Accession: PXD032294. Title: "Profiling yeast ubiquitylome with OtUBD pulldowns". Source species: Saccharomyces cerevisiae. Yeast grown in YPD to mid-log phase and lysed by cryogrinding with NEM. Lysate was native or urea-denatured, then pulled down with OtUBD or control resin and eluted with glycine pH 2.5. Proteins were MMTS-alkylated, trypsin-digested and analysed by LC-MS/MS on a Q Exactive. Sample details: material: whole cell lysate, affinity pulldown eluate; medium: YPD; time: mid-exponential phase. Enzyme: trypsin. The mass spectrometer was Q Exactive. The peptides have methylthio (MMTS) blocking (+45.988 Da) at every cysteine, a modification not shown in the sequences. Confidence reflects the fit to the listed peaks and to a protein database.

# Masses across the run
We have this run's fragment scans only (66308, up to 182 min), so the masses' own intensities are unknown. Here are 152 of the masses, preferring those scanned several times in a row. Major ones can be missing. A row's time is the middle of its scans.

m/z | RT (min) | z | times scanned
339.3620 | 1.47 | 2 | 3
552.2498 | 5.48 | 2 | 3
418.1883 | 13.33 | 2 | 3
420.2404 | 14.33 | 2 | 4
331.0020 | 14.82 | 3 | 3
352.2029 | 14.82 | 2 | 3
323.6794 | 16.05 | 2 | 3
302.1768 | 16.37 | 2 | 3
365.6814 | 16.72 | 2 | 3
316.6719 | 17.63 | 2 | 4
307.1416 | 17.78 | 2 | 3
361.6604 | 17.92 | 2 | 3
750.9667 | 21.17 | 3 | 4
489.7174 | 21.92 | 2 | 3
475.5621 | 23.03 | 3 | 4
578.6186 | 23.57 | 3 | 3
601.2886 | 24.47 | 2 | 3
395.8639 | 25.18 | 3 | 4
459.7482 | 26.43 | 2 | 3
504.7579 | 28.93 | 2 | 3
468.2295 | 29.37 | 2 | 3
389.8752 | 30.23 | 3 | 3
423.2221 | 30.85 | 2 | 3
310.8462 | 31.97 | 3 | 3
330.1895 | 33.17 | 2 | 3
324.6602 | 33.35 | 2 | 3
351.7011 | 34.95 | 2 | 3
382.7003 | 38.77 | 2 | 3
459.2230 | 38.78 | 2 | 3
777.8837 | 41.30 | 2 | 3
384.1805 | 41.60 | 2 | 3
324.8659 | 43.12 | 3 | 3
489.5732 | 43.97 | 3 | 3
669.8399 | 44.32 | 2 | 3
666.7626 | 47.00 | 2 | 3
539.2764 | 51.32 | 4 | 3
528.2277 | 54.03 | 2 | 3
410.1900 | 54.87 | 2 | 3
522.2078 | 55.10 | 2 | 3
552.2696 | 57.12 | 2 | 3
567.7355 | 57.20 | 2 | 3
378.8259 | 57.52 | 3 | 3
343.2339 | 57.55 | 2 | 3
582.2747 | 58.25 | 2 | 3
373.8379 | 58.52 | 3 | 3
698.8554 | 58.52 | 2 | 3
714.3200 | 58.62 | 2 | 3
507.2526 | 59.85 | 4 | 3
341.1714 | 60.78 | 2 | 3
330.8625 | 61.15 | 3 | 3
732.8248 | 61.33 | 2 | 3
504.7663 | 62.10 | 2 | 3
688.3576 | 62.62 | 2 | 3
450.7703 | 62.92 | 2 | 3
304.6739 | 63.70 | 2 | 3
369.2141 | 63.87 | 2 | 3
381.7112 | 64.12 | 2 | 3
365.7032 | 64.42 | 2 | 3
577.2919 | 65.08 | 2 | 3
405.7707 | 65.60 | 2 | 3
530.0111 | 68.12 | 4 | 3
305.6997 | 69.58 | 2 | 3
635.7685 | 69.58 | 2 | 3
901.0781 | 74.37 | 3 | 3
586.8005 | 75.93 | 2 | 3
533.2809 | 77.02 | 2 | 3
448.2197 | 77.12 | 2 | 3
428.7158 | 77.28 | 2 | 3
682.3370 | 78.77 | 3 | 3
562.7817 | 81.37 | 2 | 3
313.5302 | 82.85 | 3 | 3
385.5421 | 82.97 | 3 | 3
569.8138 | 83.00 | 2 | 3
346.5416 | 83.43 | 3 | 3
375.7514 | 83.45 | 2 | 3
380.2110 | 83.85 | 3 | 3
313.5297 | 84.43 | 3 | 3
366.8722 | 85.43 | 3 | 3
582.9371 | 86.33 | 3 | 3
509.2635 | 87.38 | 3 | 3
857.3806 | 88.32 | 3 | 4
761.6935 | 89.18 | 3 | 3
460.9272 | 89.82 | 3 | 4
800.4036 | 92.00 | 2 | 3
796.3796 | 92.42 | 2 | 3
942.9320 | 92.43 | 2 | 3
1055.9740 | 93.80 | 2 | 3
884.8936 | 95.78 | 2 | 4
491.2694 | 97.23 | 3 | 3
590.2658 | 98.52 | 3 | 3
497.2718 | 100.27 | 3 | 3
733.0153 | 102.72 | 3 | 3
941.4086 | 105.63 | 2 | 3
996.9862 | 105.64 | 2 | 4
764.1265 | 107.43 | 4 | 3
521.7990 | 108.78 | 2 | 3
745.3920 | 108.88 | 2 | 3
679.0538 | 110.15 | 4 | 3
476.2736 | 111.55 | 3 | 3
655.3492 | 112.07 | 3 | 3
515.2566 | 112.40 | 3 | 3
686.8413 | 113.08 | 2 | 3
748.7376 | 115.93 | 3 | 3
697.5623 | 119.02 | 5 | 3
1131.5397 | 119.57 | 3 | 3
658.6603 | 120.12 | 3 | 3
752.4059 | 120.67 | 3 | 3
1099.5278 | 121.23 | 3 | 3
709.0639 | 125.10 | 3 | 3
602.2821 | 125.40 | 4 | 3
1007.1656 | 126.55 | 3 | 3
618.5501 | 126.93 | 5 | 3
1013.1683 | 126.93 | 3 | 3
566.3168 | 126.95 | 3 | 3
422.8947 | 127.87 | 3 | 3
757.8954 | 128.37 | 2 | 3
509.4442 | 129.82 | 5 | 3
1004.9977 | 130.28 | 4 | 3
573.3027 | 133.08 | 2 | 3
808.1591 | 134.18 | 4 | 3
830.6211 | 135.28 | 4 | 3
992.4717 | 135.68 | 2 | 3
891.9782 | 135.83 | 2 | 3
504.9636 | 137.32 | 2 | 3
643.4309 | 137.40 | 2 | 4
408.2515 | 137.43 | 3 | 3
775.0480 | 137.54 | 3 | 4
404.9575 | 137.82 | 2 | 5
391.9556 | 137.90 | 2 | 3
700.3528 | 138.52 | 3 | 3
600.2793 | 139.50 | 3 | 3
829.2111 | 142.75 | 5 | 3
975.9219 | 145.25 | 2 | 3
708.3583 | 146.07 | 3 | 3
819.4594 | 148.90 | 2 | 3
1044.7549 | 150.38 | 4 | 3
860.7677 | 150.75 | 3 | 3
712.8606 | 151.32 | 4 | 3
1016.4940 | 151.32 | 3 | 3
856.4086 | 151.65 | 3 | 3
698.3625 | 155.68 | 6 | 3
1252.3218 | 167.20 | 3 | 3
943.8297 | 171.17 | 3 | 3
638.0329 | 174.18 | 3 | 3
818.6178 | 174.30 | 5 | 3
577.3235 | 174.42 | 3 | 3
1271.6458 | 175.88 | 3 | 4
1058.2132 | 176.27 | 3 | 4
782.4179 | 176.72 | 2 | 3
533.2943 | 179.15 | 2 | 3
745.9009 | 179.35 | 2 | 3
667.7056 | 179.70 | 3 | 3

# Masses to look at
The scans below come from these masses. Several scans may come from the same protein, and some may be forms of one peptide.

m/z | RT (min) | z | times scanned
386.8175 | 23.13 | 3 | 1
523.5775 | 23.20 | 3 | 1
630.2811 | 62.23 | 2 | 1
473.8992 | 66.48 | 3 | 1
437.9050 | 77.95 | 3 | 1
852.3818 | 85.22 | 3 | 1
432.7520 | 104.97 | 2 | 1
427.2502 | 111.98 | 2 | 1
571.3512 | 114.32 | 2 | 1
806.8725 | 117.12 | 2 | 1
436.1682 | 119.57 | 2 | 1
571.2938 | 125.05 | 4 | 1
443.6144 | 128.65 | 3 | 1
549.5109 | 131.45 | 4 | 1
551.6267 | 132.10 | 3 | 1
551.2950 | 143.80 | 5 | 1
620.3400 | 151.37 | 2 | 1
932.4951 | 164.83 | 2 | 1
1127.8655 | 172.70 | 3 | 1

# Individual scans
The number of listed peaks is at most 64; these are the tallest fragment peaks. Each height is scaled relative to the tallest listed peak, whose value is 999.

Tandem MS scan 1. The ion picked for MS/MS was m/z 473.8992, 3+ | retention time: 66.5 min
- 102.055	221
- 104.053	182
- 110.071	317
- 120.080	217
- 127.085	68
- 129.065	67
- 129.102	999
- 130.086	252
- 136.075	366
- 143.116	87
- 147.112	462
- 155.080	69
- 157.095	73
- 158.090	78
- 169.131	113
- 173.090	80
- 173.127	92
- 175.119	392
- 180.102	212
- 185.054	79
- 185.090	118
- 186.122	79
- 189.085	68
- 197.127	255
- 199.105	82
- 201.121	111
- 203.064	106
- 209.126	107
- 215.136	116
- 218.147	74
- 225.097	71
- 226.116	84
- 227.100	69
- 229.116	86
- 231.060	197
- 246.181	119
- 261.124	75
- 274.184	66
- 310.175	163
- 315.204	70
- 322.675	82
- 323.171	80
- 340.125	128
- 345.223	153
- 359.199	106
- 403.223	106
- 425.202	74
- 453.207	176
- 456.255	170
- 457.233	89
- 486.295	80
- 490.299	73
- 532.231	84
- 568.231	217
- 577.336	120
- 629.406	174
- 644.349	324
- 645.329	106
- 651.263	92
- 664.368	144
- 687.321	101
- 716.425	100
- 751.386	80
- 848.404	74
Fragment annotation:
147.112 → y(1)
246.181 → y(2)
490.299 → y(4)
577.336 → y(5)
664.368 → y(6)
225.097 → b(2)
340.125 → b(3)
453.207 → b(4)
568.231 → b(5)
129.102 → y(1)-H2O
130.086 → y(1)-NH3
104.053 → M immonium
110.071 → H immonium
Plausible peptides:
1. HSDLDTSSSMIVK, probability 99%
From: U3 small nucleolar RNA-associated protein 20 (UTP20, P35194)

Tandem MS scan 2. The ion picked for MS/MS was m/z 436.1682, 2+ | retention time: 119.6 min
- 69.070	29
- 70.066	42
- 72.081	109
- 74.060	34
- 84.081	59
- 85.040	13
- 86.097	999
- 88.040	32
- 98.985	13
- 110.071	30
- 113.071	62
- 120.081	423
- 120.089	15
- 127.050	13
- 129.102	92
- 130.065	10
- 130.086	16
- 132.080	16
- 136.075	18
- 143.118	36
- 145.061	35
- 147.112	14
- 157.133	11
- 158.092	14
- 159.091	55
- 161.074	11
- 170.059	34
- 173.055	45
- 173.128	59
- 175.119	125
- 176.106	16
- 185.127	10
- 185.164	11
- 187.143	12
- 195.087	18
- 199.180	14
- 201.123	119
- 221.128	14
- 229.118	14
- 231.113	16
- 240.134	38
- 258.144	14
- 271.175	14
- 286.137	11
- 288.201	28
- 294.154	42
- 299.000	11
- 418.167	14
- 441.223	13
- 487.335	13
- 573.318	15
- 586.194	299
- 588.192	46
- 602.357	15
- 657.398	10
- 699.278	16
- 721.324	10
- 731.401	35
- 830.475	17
Fragment annotation:
175.119 → y(1)
288.201 → y(2)
586.194 → y(4)
699.278 → y(5)
173.055 → b(2)
286.137 → b(3)
158.092 → y(1)-NH3
271.175 → y(2)-NH3
88.040 → a(1)
145.061 → a(2)
258.144 → a(3)
299.000 → internal CC
86.097 → L/I immonium
Plausible peptides:
1. DGLCCIR, probability 95%
From: Phosphoribosylformylglycinamidine synthase (ADE6, P38972)

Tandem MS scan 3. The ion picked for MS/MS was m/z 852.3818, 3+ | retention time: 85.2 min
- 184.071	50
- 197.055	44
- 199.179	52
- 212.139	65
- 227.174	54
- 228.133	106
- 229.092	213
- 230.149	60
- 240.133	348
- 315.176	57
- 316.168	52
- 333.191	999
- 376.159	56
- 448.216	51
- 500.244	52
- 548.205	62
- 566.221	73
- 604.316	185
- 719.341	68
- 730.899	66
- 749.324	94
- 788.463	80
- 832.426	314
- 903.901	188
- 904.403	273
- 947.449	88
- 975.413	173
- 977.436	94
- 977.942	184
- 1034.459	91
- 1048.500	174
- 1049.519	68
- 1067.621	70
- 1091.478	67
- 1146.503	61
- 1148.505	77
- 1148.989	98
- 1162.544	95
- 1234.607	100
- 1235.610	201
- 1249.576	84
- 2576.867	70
Fragment annotation: none
Plausible peptides: no reliable match

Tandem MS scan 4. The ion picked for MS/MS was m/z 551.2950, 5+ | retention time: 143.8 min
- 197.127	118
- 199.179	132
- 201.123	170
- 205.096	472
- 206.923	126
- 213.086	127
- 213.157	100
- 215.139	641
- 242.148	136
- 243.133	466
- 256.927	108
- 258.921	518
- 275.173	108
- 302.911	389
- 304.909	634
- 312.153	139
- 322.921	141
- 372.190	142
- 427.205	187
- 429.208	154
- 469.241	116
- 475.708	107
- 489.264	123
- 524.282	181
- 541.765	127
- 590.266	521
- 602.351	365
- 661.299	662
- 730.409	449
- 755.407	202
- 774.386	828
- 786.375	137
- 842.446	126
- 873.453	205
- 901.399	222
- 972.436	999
Fragment annotation:
427.205 → y(3)
590.266 → y(4)
661.299 → y(5)
774.386 → y(6)
873.453 → y(7)
205.096 → b(2)
429.208 → b(4)-H2O
Plausible peptides:
1. GFLESLIQLHQQKEDIVLAYHDR, probability 90%
From: Phosphoribosylformylglycinamidine synthase (ADE6, P38972)

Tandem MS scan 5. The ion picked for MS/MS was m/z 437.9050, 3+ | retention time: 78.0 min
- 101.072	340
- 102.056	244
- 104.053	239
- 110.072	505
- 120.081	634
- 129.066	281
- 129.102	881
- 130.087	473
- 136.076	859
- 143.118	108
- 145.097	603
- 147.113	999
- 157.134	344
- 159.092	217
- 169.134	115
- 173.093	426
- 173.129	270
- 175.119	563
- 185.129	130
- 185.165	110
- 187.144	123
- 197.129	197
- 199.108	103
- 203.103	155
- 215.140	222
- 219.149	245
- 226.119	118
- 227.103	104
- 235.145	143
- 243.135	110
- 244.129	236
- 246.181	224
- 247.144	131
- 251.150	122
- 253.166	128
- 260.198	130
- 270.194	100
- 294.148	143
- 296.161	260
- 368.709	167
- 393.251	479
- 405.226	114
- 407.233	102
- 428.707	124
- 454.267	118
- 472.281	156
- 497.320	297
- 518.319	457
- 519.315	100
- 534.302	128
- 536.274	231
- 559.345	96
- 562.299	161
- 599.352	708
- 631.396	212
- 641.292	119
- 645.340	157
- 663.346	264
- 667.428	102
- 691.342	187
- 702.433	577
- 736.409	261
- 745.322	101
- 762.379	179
Fragment annotation:
147.113 → y(1)
294.148 → y(2)
407.233 → y(3)
536.274 → y(4)
270.194 → b(2)
562.299 → b(4)
663.346 → b(5)
129.102 → y(1)-H2O
130.087 → y(1)-NH3
472.281 → y(4)-CH4SO
253.166 → b(2)-NH3
645.340 → b(5)-H2O
534.302 → a(4)
102.056 → E immonium
104.053 → M immonium
136.076 → Y immonium
Plausible peptides:
1. IRYETLELM[Oxidation]K, probability 99%
From: U3 small nucleolar RNA-associated protein 20 (UTP20, P35194)

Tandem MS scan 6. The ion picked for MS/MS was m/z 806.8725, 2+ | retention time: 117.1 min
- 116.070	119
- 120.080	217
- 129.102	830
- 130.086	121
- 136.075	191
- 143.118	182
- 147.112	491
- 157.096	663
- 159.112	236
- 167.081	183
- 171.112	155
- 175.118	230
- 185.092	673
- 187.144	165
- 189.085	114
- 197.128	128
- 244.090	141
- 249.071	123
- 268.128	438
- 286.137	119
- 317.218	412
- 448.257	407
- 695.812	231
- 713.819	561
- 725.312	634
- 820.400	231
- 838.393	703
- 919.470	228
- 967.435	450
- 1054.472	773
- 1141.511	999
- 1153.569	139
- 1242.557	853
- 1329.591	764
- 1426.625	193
Fragment annotation:
147.112 → y(1)
317.218 → y(3)
448.257 → y(4)
725.312 → y(6)
838.393 → y(7)
967.435 → y(8)
1054.472 → y(9)
1141.511 → y(10)
1242.557 → y(11)
1329.591 → y(12)
1426.625 → y(13)
713.819 → y(13)^2+
129.102 → y(1)-H2O
130.086 → y(1)-NH3
159.112 → a(2)
143.118 → internal GL-CO
157.096 → internal SP-CO
167.081 → internal SP-H2O
171.112 → internal GL
185.092 → internal SP
189.085 → internal ST
268.128 → internal PST-H2O
286.137 → internal PST
Plausible peptides:
1. VSPSTSSELCQMGLK, probability 99%
From: U3 small nucleolar RNA-associated protein 20 (UTP20, P35194)

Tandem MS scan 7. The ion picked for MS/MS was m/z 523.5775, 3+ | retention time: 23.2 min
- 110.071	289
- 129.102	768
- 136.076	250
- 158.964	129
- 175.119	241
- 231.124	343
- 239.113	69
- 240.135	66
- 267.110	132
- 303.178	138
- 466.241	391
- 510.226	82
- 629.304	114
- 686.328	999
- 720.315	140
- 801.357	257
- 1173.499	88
Fragment annotation:
175.119 → y(1)
303.178 → y(2)
466.241 → y(3)
629.304 → y(4)
686.328 → y(5)
801.357 → y(6)
720.315 → y(11)^2+
239.113 → internal HE-CO
267.110 → internal HE
110.071 → H immonium
136.076 → Y immonium
Plausible peptides:
1. KHEKDEN[Deamidated]GYYQR picked at isotope +1, probability 90%
From: U3 small nucleolar RNA-associated protein 20 (UTP20, P35194)

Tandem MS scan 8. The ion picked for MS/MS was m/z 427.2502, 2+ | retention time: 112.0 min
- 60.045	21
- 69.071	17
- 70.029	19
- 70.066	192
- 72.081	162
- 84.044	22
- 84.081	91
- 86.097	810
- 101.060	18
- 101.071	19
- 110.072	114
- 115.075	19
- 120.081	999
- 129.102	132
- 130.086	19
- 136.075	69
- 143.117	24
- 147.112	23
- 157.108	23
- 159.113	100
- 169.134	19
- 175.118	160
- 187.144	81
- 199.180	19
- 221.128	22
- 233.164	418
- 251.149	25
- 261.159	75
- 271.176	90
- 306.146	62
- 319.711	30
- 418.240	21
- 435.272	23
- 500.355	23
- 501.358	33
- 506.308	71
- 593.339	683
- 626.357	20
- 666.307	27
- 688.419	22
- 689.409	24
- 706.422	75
Fragment annotation:
175.118 → y(1)
435.272 → y(3)
506.308 → y(4)
593.339 → y(5)
706.422 → y(6)
261.159 → b(2)
157.108 → y(1)-H2O
271.176 → y(2)-NH3
688.419 → y(6)-H2O
233.164 → a(2)
418.240 → p-H2O^2+
306.146 → internal SAF
60.045 → S immonium
86.097 → L/I immonium
120.081 → F immonium
Plausible peptides:
1. FLSAFIR, probability 99%
From: U3 small nucleolar RNA-associated protein 20 (UTP20, P35194)

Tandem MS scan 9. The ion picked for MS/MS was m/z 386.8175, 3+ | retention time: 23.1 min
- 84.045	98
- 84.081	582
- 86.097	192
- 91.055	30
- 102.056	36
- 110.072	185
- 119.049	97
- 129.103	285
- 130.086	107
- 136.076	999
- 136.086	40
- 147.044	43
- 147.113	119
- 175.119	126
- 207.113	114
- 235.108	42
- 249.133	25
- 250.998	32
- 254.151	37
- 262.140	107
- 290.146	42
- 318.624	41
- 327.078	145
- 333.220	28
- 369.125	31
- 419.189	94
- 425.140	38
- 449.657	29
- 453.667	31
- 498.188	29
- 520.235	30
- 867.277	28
Fragment annotation: none
Plausible peptides: unidentified

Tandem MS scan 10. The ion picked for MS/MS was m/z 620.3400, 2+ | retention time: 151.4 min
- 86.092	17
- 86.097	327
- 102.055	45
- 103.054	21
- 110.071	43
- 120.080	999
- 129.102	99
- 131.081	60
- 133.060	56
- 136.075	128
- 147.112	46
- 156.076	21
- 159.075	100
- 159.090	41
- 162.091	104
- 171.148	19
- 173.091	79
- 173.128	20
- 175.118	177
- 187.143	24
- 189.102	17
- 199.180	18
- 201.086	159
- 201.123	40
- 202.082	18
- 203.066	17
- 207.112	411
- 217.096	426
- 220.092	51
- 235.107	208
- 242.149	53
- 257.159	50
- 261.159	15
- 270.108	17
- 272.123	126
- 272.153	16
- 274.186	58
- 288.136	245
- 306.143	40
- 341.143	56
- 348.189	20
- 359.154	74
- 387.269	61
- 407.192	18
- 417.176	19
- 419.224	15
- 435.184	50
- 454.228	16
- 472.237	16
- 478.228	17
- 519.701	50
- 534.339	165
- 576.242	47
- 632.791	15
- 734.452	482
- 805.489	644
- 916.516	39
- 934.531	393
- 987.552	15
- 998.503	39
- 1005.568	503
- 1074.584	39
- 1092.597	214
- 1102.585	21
Fragment annotation:
175.118 → y(1)
274.186 → y(2)
387.269 → y(3)
534.339 → y(4)
734.452 → y(6)
805.489 → y(7)
934.531 → y(8)
1005.568 → y(9)
1092.597 → y(10)
235.107 → b(2)
306.143 → b(3)
435.184 → b(4)
257.159 → y(2)-NH3
916.516 → y(8)-H2O
987.552 → y(9)-H2O
1074.584 → y(10)-H2O
217.096 → b(2)-H2O
288.136 → b(3)-H2O
417.176 → b(4)-H2O
207.112 → a(2)
407.192 → a(4)
131.081 → internal SA-CO
159.075 → internal SA
173.091 → internal AE-CO
173.128 → internal LS-CO
201.086 → internal AE
201.123 → internal LS
261.159 → internal FL
272.123 → internal AEA
348.189 → internal LSF
359.154 → internal SAEA
419.224 → internal ALSF
86.097 → L/I immonium
102.055 → E immonium
120.080 → F immonium
Plausible peptides:
1. FSAEALSFLVR, probability 99%
From: U3 small nucleolar RNA-associated protein 20 (UTP20, P35194)

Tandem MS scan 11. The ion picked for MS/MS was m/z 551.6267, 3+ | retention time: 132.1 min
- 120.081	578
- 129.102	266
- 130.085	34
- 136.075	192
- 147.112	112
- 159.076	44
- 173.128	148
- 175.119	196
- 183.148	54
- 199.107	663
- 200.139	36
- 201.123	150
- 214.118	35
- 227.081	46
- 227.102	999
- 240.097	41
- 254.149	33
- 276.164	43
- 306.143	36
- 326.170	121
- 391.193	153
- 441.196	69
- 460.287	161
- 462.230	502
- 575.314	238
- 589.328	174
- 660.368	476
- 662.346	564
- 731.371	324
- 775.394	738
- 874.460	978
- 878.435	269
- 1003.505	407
Fragment annotation:
175.119 → y(1)
391.193 → y(3)
462.230 → y(4)
575.314 → y(5)
662.346 → y(6)
731.371 → b(6)
878.435 → b(7)
120.081 → F immonium
136.075 → Y immonium
Plausible peptides:
1. KPYINDFLSLASER, probability 99%
From: U3 small nucleolar RNA-associated protein 20 (UTP20, P35194)

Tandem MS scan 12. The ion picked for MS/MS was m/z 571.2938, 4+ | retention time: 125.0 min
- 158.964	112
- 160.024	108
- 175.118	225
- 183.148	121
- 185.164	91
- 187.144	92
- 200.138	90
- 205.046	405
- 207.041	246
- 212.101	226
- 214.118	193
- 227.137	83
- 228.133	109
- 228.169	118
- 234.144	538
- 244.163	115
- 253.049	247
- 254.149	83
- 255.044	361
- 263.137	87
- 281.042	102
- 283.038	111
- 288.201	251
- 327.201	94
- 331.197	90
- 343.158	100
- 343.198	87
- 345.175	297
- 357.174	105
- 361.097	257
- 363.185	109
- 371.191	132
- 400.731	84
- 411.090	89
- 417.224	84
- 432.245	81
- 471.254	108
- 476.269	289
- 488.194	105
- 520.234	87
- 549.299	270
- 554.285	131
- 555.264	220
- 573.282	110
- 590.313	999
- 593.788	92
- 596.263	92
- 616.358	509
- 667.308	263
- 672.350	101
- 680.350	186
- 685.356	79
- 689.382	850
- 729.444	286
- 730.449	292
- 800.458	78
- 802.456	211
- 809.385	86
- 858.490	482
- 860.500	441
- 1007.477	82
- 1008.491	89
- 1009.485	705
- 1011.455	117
Fragment annotation:
234.144 → y(2)
363.185 → y(3)
476.269 → y(4)
590.313 → y(5)
689.382 → y(6)
802.456 → y(7)
228.169 → b(2)
343.198 → b(3)
471.254 → b(4)
685.356 → b(6)
593.788 → b(10)^2+
667.308 → b(11)^2+
345.175 → y(3)-H2O
573.282 → y(5)-NH3
672.350 → y(6)-NH3
327.201 → internal LVN
343.158 → internal DQV
357.174 → internal NLE
Plausible peptides:
1. VKDQVDEKEDFFLVNLESK, probability 99%
From: U3 small nucleolar RNA-associated protein 20 (UTP20, P35194)

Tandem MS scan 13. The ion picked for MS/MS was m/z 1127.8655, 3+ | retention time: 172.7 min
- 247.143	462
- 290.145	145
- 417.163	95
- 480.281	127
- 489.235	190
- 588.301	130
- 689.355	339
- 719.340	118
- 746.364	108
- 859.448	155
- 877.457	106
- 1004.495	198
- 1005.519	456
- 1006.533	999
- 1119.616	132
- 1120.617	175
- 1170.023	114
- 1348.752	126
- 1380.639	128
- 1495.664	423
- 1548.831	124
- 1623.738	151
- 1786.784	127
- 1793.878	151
Fragment annotation:
290.145 → y(2)
689.355 → y(6)
1004.495 → y(9)
1380.639 → y(12)
1495.664 → y(13)
1623.738 → y(14)
1786.784 → y(15)
877.457 → b(8)
746.364 → b(7)-H2O
859.448 → b(8)-H2O
489.235 → internal PVYE
588.301 → internal PVYEV
719.340 → internal PVYEVM
Plausible peptides:
1. YASIESLLPVYEVMYQDFNDSLDATNIDR, probability 90%
From: U3 small nucleolar RNA-associated protein 20 (UTP20, P35194)

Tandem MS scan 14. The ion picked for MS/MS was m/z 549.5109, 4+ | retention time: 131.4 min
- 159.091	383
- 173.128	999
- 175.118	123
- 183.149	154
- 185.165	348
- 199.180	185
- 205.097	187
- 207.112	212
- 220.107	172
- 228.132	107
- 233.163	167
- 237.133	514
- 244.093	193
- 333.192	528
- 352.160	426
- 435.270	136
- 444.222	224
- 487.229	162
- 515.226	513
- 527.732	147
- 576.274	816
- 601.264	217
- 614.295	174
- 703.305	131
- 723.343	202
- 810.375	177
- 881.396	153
Fragment annotation:
333.192 → y(2)
576.274 → y(4)
723.343 → y(5)
810.375 → y(6)
237.133 → b(2)
352.160 → b(3)
515.226 → b(4)
614.295 → b(5)
527.732 → b(9)^2+
601.264 → b(10)^2+
444.222 → y(3)-NH3
487.229 → a(4)
244.093 → internal DQ
159.091 → W immonium
Plausible peptides:
1. VHDYVESSHFLASFDQWK, probability 99%
From: U3 small nucleolar RNA-associated protein 20 (UTP20, P35194)

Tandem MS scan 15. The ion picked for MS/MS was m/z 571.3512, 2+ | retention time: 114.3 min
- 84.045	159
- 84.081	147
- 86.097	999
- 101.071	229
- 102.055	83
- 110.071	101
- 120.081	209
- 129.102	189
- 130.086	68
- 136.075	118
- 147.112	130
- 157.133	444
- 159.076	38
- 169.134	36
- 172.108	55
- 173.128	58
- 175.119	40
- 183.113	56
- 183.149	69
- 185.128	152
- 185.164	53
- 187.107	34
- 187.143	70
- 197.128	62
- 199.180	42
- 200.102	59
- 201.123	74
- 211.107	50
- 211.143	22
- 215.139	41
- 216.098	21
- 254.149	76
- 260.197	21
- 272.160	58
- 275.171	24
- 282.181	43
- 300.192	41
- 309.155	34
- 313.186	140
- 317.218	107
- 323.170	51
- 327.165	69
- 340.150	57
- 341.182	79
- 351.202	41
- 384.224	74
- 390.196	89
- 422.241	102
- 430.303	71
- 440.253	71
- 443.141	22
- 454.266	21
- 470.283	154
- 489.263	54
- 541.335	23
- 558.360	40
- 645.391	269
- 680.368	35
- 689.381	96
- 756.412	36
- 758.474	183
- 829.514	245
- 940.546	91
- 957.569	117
Fragment annotation:
147.112 → y(1)
260.197 → y(2)
317.218 → y(3)
430.303 → y(4)
558.360 → y(5)
645.391 → y(6)
758.474 → y(7)
829.514 → y(8)
957.569 → y(9)
185.128 → b(2)
313.186 → b(3)
384.224 → b(4)
129.102 → y(1)-H2O
130.086 → y(1)-NH3
300.192 → y(3)-NH3
541.335 → y(5)-NH3
940.546 → y(9)-NH3
470.283 → y(9)-H2O^2+
157.133 → a(2)
172.108 → internal QA-CO
173.128 → internal LS-CO
183.113 → internal LS-H2O
200.102 → internal QA
201.123 → internal LS
216.098 → internal SQ
254.149 → internal ALS-H2O
272.160 → internal ALS
84.045 → Q-NH3 immonium
84.081 → K-NH3 immonium
86.097 → L/I immonium
101.071 → Q immonium
Plausible peptides:
1. AIQALSQLGIK, probability 99%
From: AP-1 complex subunit beta-1 (APL2, P36000)

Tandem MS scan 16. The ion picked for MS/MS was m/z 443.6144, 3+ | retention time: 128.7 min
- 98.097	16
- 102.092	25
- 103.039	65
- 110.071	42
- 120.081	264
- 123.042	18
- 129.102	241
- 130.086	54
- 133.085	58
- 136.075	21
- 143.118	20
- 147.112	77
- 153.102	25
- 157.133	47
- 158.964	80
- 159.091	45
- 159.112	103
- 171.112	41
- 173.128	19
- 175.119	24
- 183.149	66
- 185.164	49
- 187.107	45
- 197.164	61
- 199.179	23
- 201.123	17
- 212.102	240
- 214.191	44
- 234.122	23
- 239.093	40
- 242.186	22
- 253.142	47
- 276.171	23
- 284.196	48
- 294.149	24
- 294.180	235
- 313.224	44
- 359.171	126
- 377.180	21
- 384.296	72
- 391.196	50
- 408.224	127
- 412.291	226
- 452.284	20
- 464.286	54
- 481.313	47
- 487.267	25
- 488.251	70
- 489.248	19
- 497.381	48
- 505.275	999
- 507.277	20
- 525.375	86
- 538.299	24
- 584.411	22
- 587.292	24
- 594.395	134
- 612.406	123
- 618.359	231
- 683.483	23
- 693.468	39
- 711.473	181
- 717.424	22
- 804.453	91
Fragment annotation:
147.112 → y(1)
294.180 → y(2)
408.224 → y(3)
505.275 → y(4)
253.142 → y(4)^2+
618.359 → y(5)
717.424 → y(6)
804.453 → y(7)
242.186 → b(2)
313.224 → b(3)
412.291 → b(4)
525.375 → b(5)
612.406 → b(6)
711.473 → b(7)
129.102 → y(1)-H2O
130.086 → y(1)-NH3
276.171 → y(2)-H2O
391.196 → y(3)-NH3
487.267 → y(4)-H2O
488.251 → y(4)-NH3
594.395 → b(6)-H2O
693.468 → b(7)-H2O
214.191 → a(2)
384.296 → a(4)
497.381 → a(5)
584.411 → a(6)
683.483 → a(7)
143.118 → internal AV-CO
159.112 → internal SV-CO
171.112 → internal AV
173.128 → internal IS-CO
187.107 → internal SV
201.123 → internal IS
212.102 → internal PN
284.196 → internal IAV
359.171 → internal PNF
120.081 → F immonium
Plausible peptides:
1. KIAVISVLPNFK, probability 99%
From: U3 small nucleolar RNA-associated protein 20 (UTP20, P35194)

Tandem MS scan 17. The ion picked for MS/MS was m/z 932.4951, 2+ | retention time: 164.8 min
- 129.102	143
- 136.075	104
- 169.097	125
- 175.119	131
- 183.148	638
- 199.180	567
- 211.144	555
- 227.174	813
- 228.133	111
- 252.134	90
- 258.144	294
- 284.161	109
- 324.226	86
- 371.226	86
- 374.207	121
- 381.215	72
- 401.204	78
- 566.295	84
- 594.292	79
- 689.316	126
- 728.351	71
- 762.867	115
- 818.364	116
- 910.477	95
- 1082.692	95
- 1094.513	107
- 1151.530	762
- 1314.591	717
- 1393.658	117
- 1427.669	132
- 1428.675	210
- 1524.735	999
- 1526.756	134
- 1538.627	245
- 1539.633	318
Fragment annotation:
175.119 → y(1)
689.316 → y(5)
818.364 → y(6)
1094.513 → y(8)
1151.530 → y(9)
1314.591 → y(10)
1427.669 → y(11)
1524.735 → y(12)
762.867 → y(12)^2+
227.174 → b(2)
199.180 → a(2)
183.148 → internal LP-CO
211.144 → internal LP
324.226 → internal LLP
374.207 → internal PLY
594.292 → internal PLYGY
136.075 → Y immonium
1428.675 → y(11) isotope
Plausible peptides:
1. ILLPLYGYLETYYSR, probability 99%
From: U3 small nucleolar RNA-associated protein 20 (UTP20, P35194)

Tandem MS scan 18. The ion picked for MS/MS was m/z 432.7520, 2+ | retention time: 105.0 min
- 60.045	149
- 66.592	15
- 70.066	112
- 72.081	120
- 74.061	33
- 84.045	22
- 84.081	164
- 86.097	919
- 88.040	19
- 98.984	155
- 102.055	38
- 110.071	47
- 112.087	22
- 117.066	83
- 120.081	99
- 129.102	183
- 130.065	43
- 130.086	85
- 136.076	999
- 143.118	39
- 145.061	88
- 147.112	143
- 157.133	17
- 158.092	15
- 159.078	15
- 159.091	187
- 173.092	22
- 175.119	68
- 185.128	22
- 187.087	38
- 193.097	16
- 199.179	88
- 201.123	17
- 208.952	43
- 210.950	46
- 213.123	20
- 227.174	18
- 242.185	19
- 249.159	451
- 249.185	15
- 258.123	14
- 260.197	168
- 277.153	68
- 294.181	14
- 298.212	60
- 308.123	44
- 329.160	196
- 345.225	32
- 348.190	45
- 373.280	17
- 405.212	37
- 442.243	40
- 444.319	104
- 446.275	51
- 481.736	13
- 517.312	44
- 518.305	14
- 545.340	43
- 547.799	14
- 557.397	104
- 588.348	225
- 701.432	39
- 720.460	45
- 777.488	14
Fragment annotation:
147.112 → y(1)
260.197 → y(2)
446.275 → y(3)
517.312 → y(4)
588.348 → y(5)
701.432 → y(6)
277.153 → b(2)
348.190 → b(3)
129.102 → y(1)-H2O
130.086 → y(1)-NH3
242.185 → y(2)-H2O
249.159 → a(2)
157.133 → internal IA-CO
185.128 → internal IA
258.123 → internal AW
329.160 → internal AAW
442.243 → internal IAAW
84.081 → K-NH3 immonium
86.097 → L/I immonium
136.076 → Y immonium
159.091 → W immonium
Plausible peptides:
1. YIAAWLK, probability 99%
From: U3 small nucleolar RNA-associated protein 20 (UTP20, P35194)

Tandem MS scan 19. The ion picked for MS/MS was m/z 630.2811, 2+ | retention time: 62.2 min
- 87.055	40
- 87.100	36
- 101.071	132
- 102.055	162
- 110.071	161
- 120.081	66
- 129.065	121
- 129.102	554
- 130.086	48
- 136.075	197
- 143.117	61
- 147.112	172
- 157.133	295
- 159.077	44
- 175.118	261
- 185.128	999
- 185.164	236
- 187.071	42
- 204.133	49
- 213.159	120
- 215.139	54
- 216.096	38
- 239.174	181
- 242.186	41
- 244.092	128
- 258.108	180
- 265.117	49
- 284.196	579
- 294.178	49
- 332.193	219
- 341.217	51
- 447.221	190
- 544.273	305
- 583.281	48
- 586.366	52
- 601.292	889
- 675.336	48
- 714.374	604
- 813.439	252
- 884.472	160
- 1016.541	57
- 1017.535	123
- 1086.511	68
Fragment annotation: none
Plausible peptides: unassigned

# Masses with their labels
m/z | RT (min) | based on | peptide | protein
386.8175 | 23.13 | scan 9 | unknown | -
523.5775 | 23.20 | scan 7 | KHEKDEN[Deamidated]GYYQR picked at isotope +1 | UTP20
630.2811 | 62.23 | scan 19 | unknown | -
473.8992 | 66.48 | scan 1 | HSDLDTSSSMIVK | UTP20
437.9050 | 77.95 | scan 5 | IRYETLELM[Oxidation]K | UTP20
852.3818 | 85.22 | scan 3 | unknown | -
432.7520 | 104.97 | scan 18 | YIAAWLK | UTP20
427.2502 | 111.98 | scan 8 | FLSAFIR | UTP20
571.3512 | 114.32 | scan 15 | AIQALSQLGIK | APL2
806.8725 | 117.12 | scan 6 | VSPSTSSELCQMGLK | UTP20
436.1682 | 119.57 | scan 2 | DGLCCIR | ADE6
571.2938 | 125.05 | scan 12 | VKDQVDEKEDFFLVNLESK | UTP20
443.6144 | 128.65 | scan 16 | KIAVISVLPNFK | UTP20
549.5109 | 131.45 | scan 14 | VHDYVESSHFLASFDQWK | UTP20
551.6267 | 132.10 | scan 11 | KPYINDFLSLASER | UTP20
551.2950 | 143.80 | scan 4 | GFLESLIQLHQQKEDIVLAYHDR | ADE6
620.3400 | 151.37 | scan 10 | FSAEALSFLVR | UTP20
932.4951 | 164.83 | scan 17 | ILLPLYGYLETYYSR | UTP20
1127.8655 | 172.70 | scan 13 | YASIESLLPVYEVMYQDFNDSLDATNIDR | UTP20

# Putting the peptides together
- Scans 1, 5, 6, 7, 8, 10, 11, 12, 13, 14, 16, 17 and 18: 13 peptides of U3 small nucleolar RNA-associated protein 20 (UTP20, P35194). These scans cover residues 38-55, 191-201, 285-313, 596-605, 946-971, 1707-1719, 1835-1853, 1947-1968, 2144-2150, 2383-2397 and 2475-2486 of its 2493 residues.
- Scans 2 and 4: 2 peptides of Phosphoribosylformylglycinamidine synthase (ADE6, P38972). These scans cover residues 909-931 and 1274-1280 of its 1358 residues.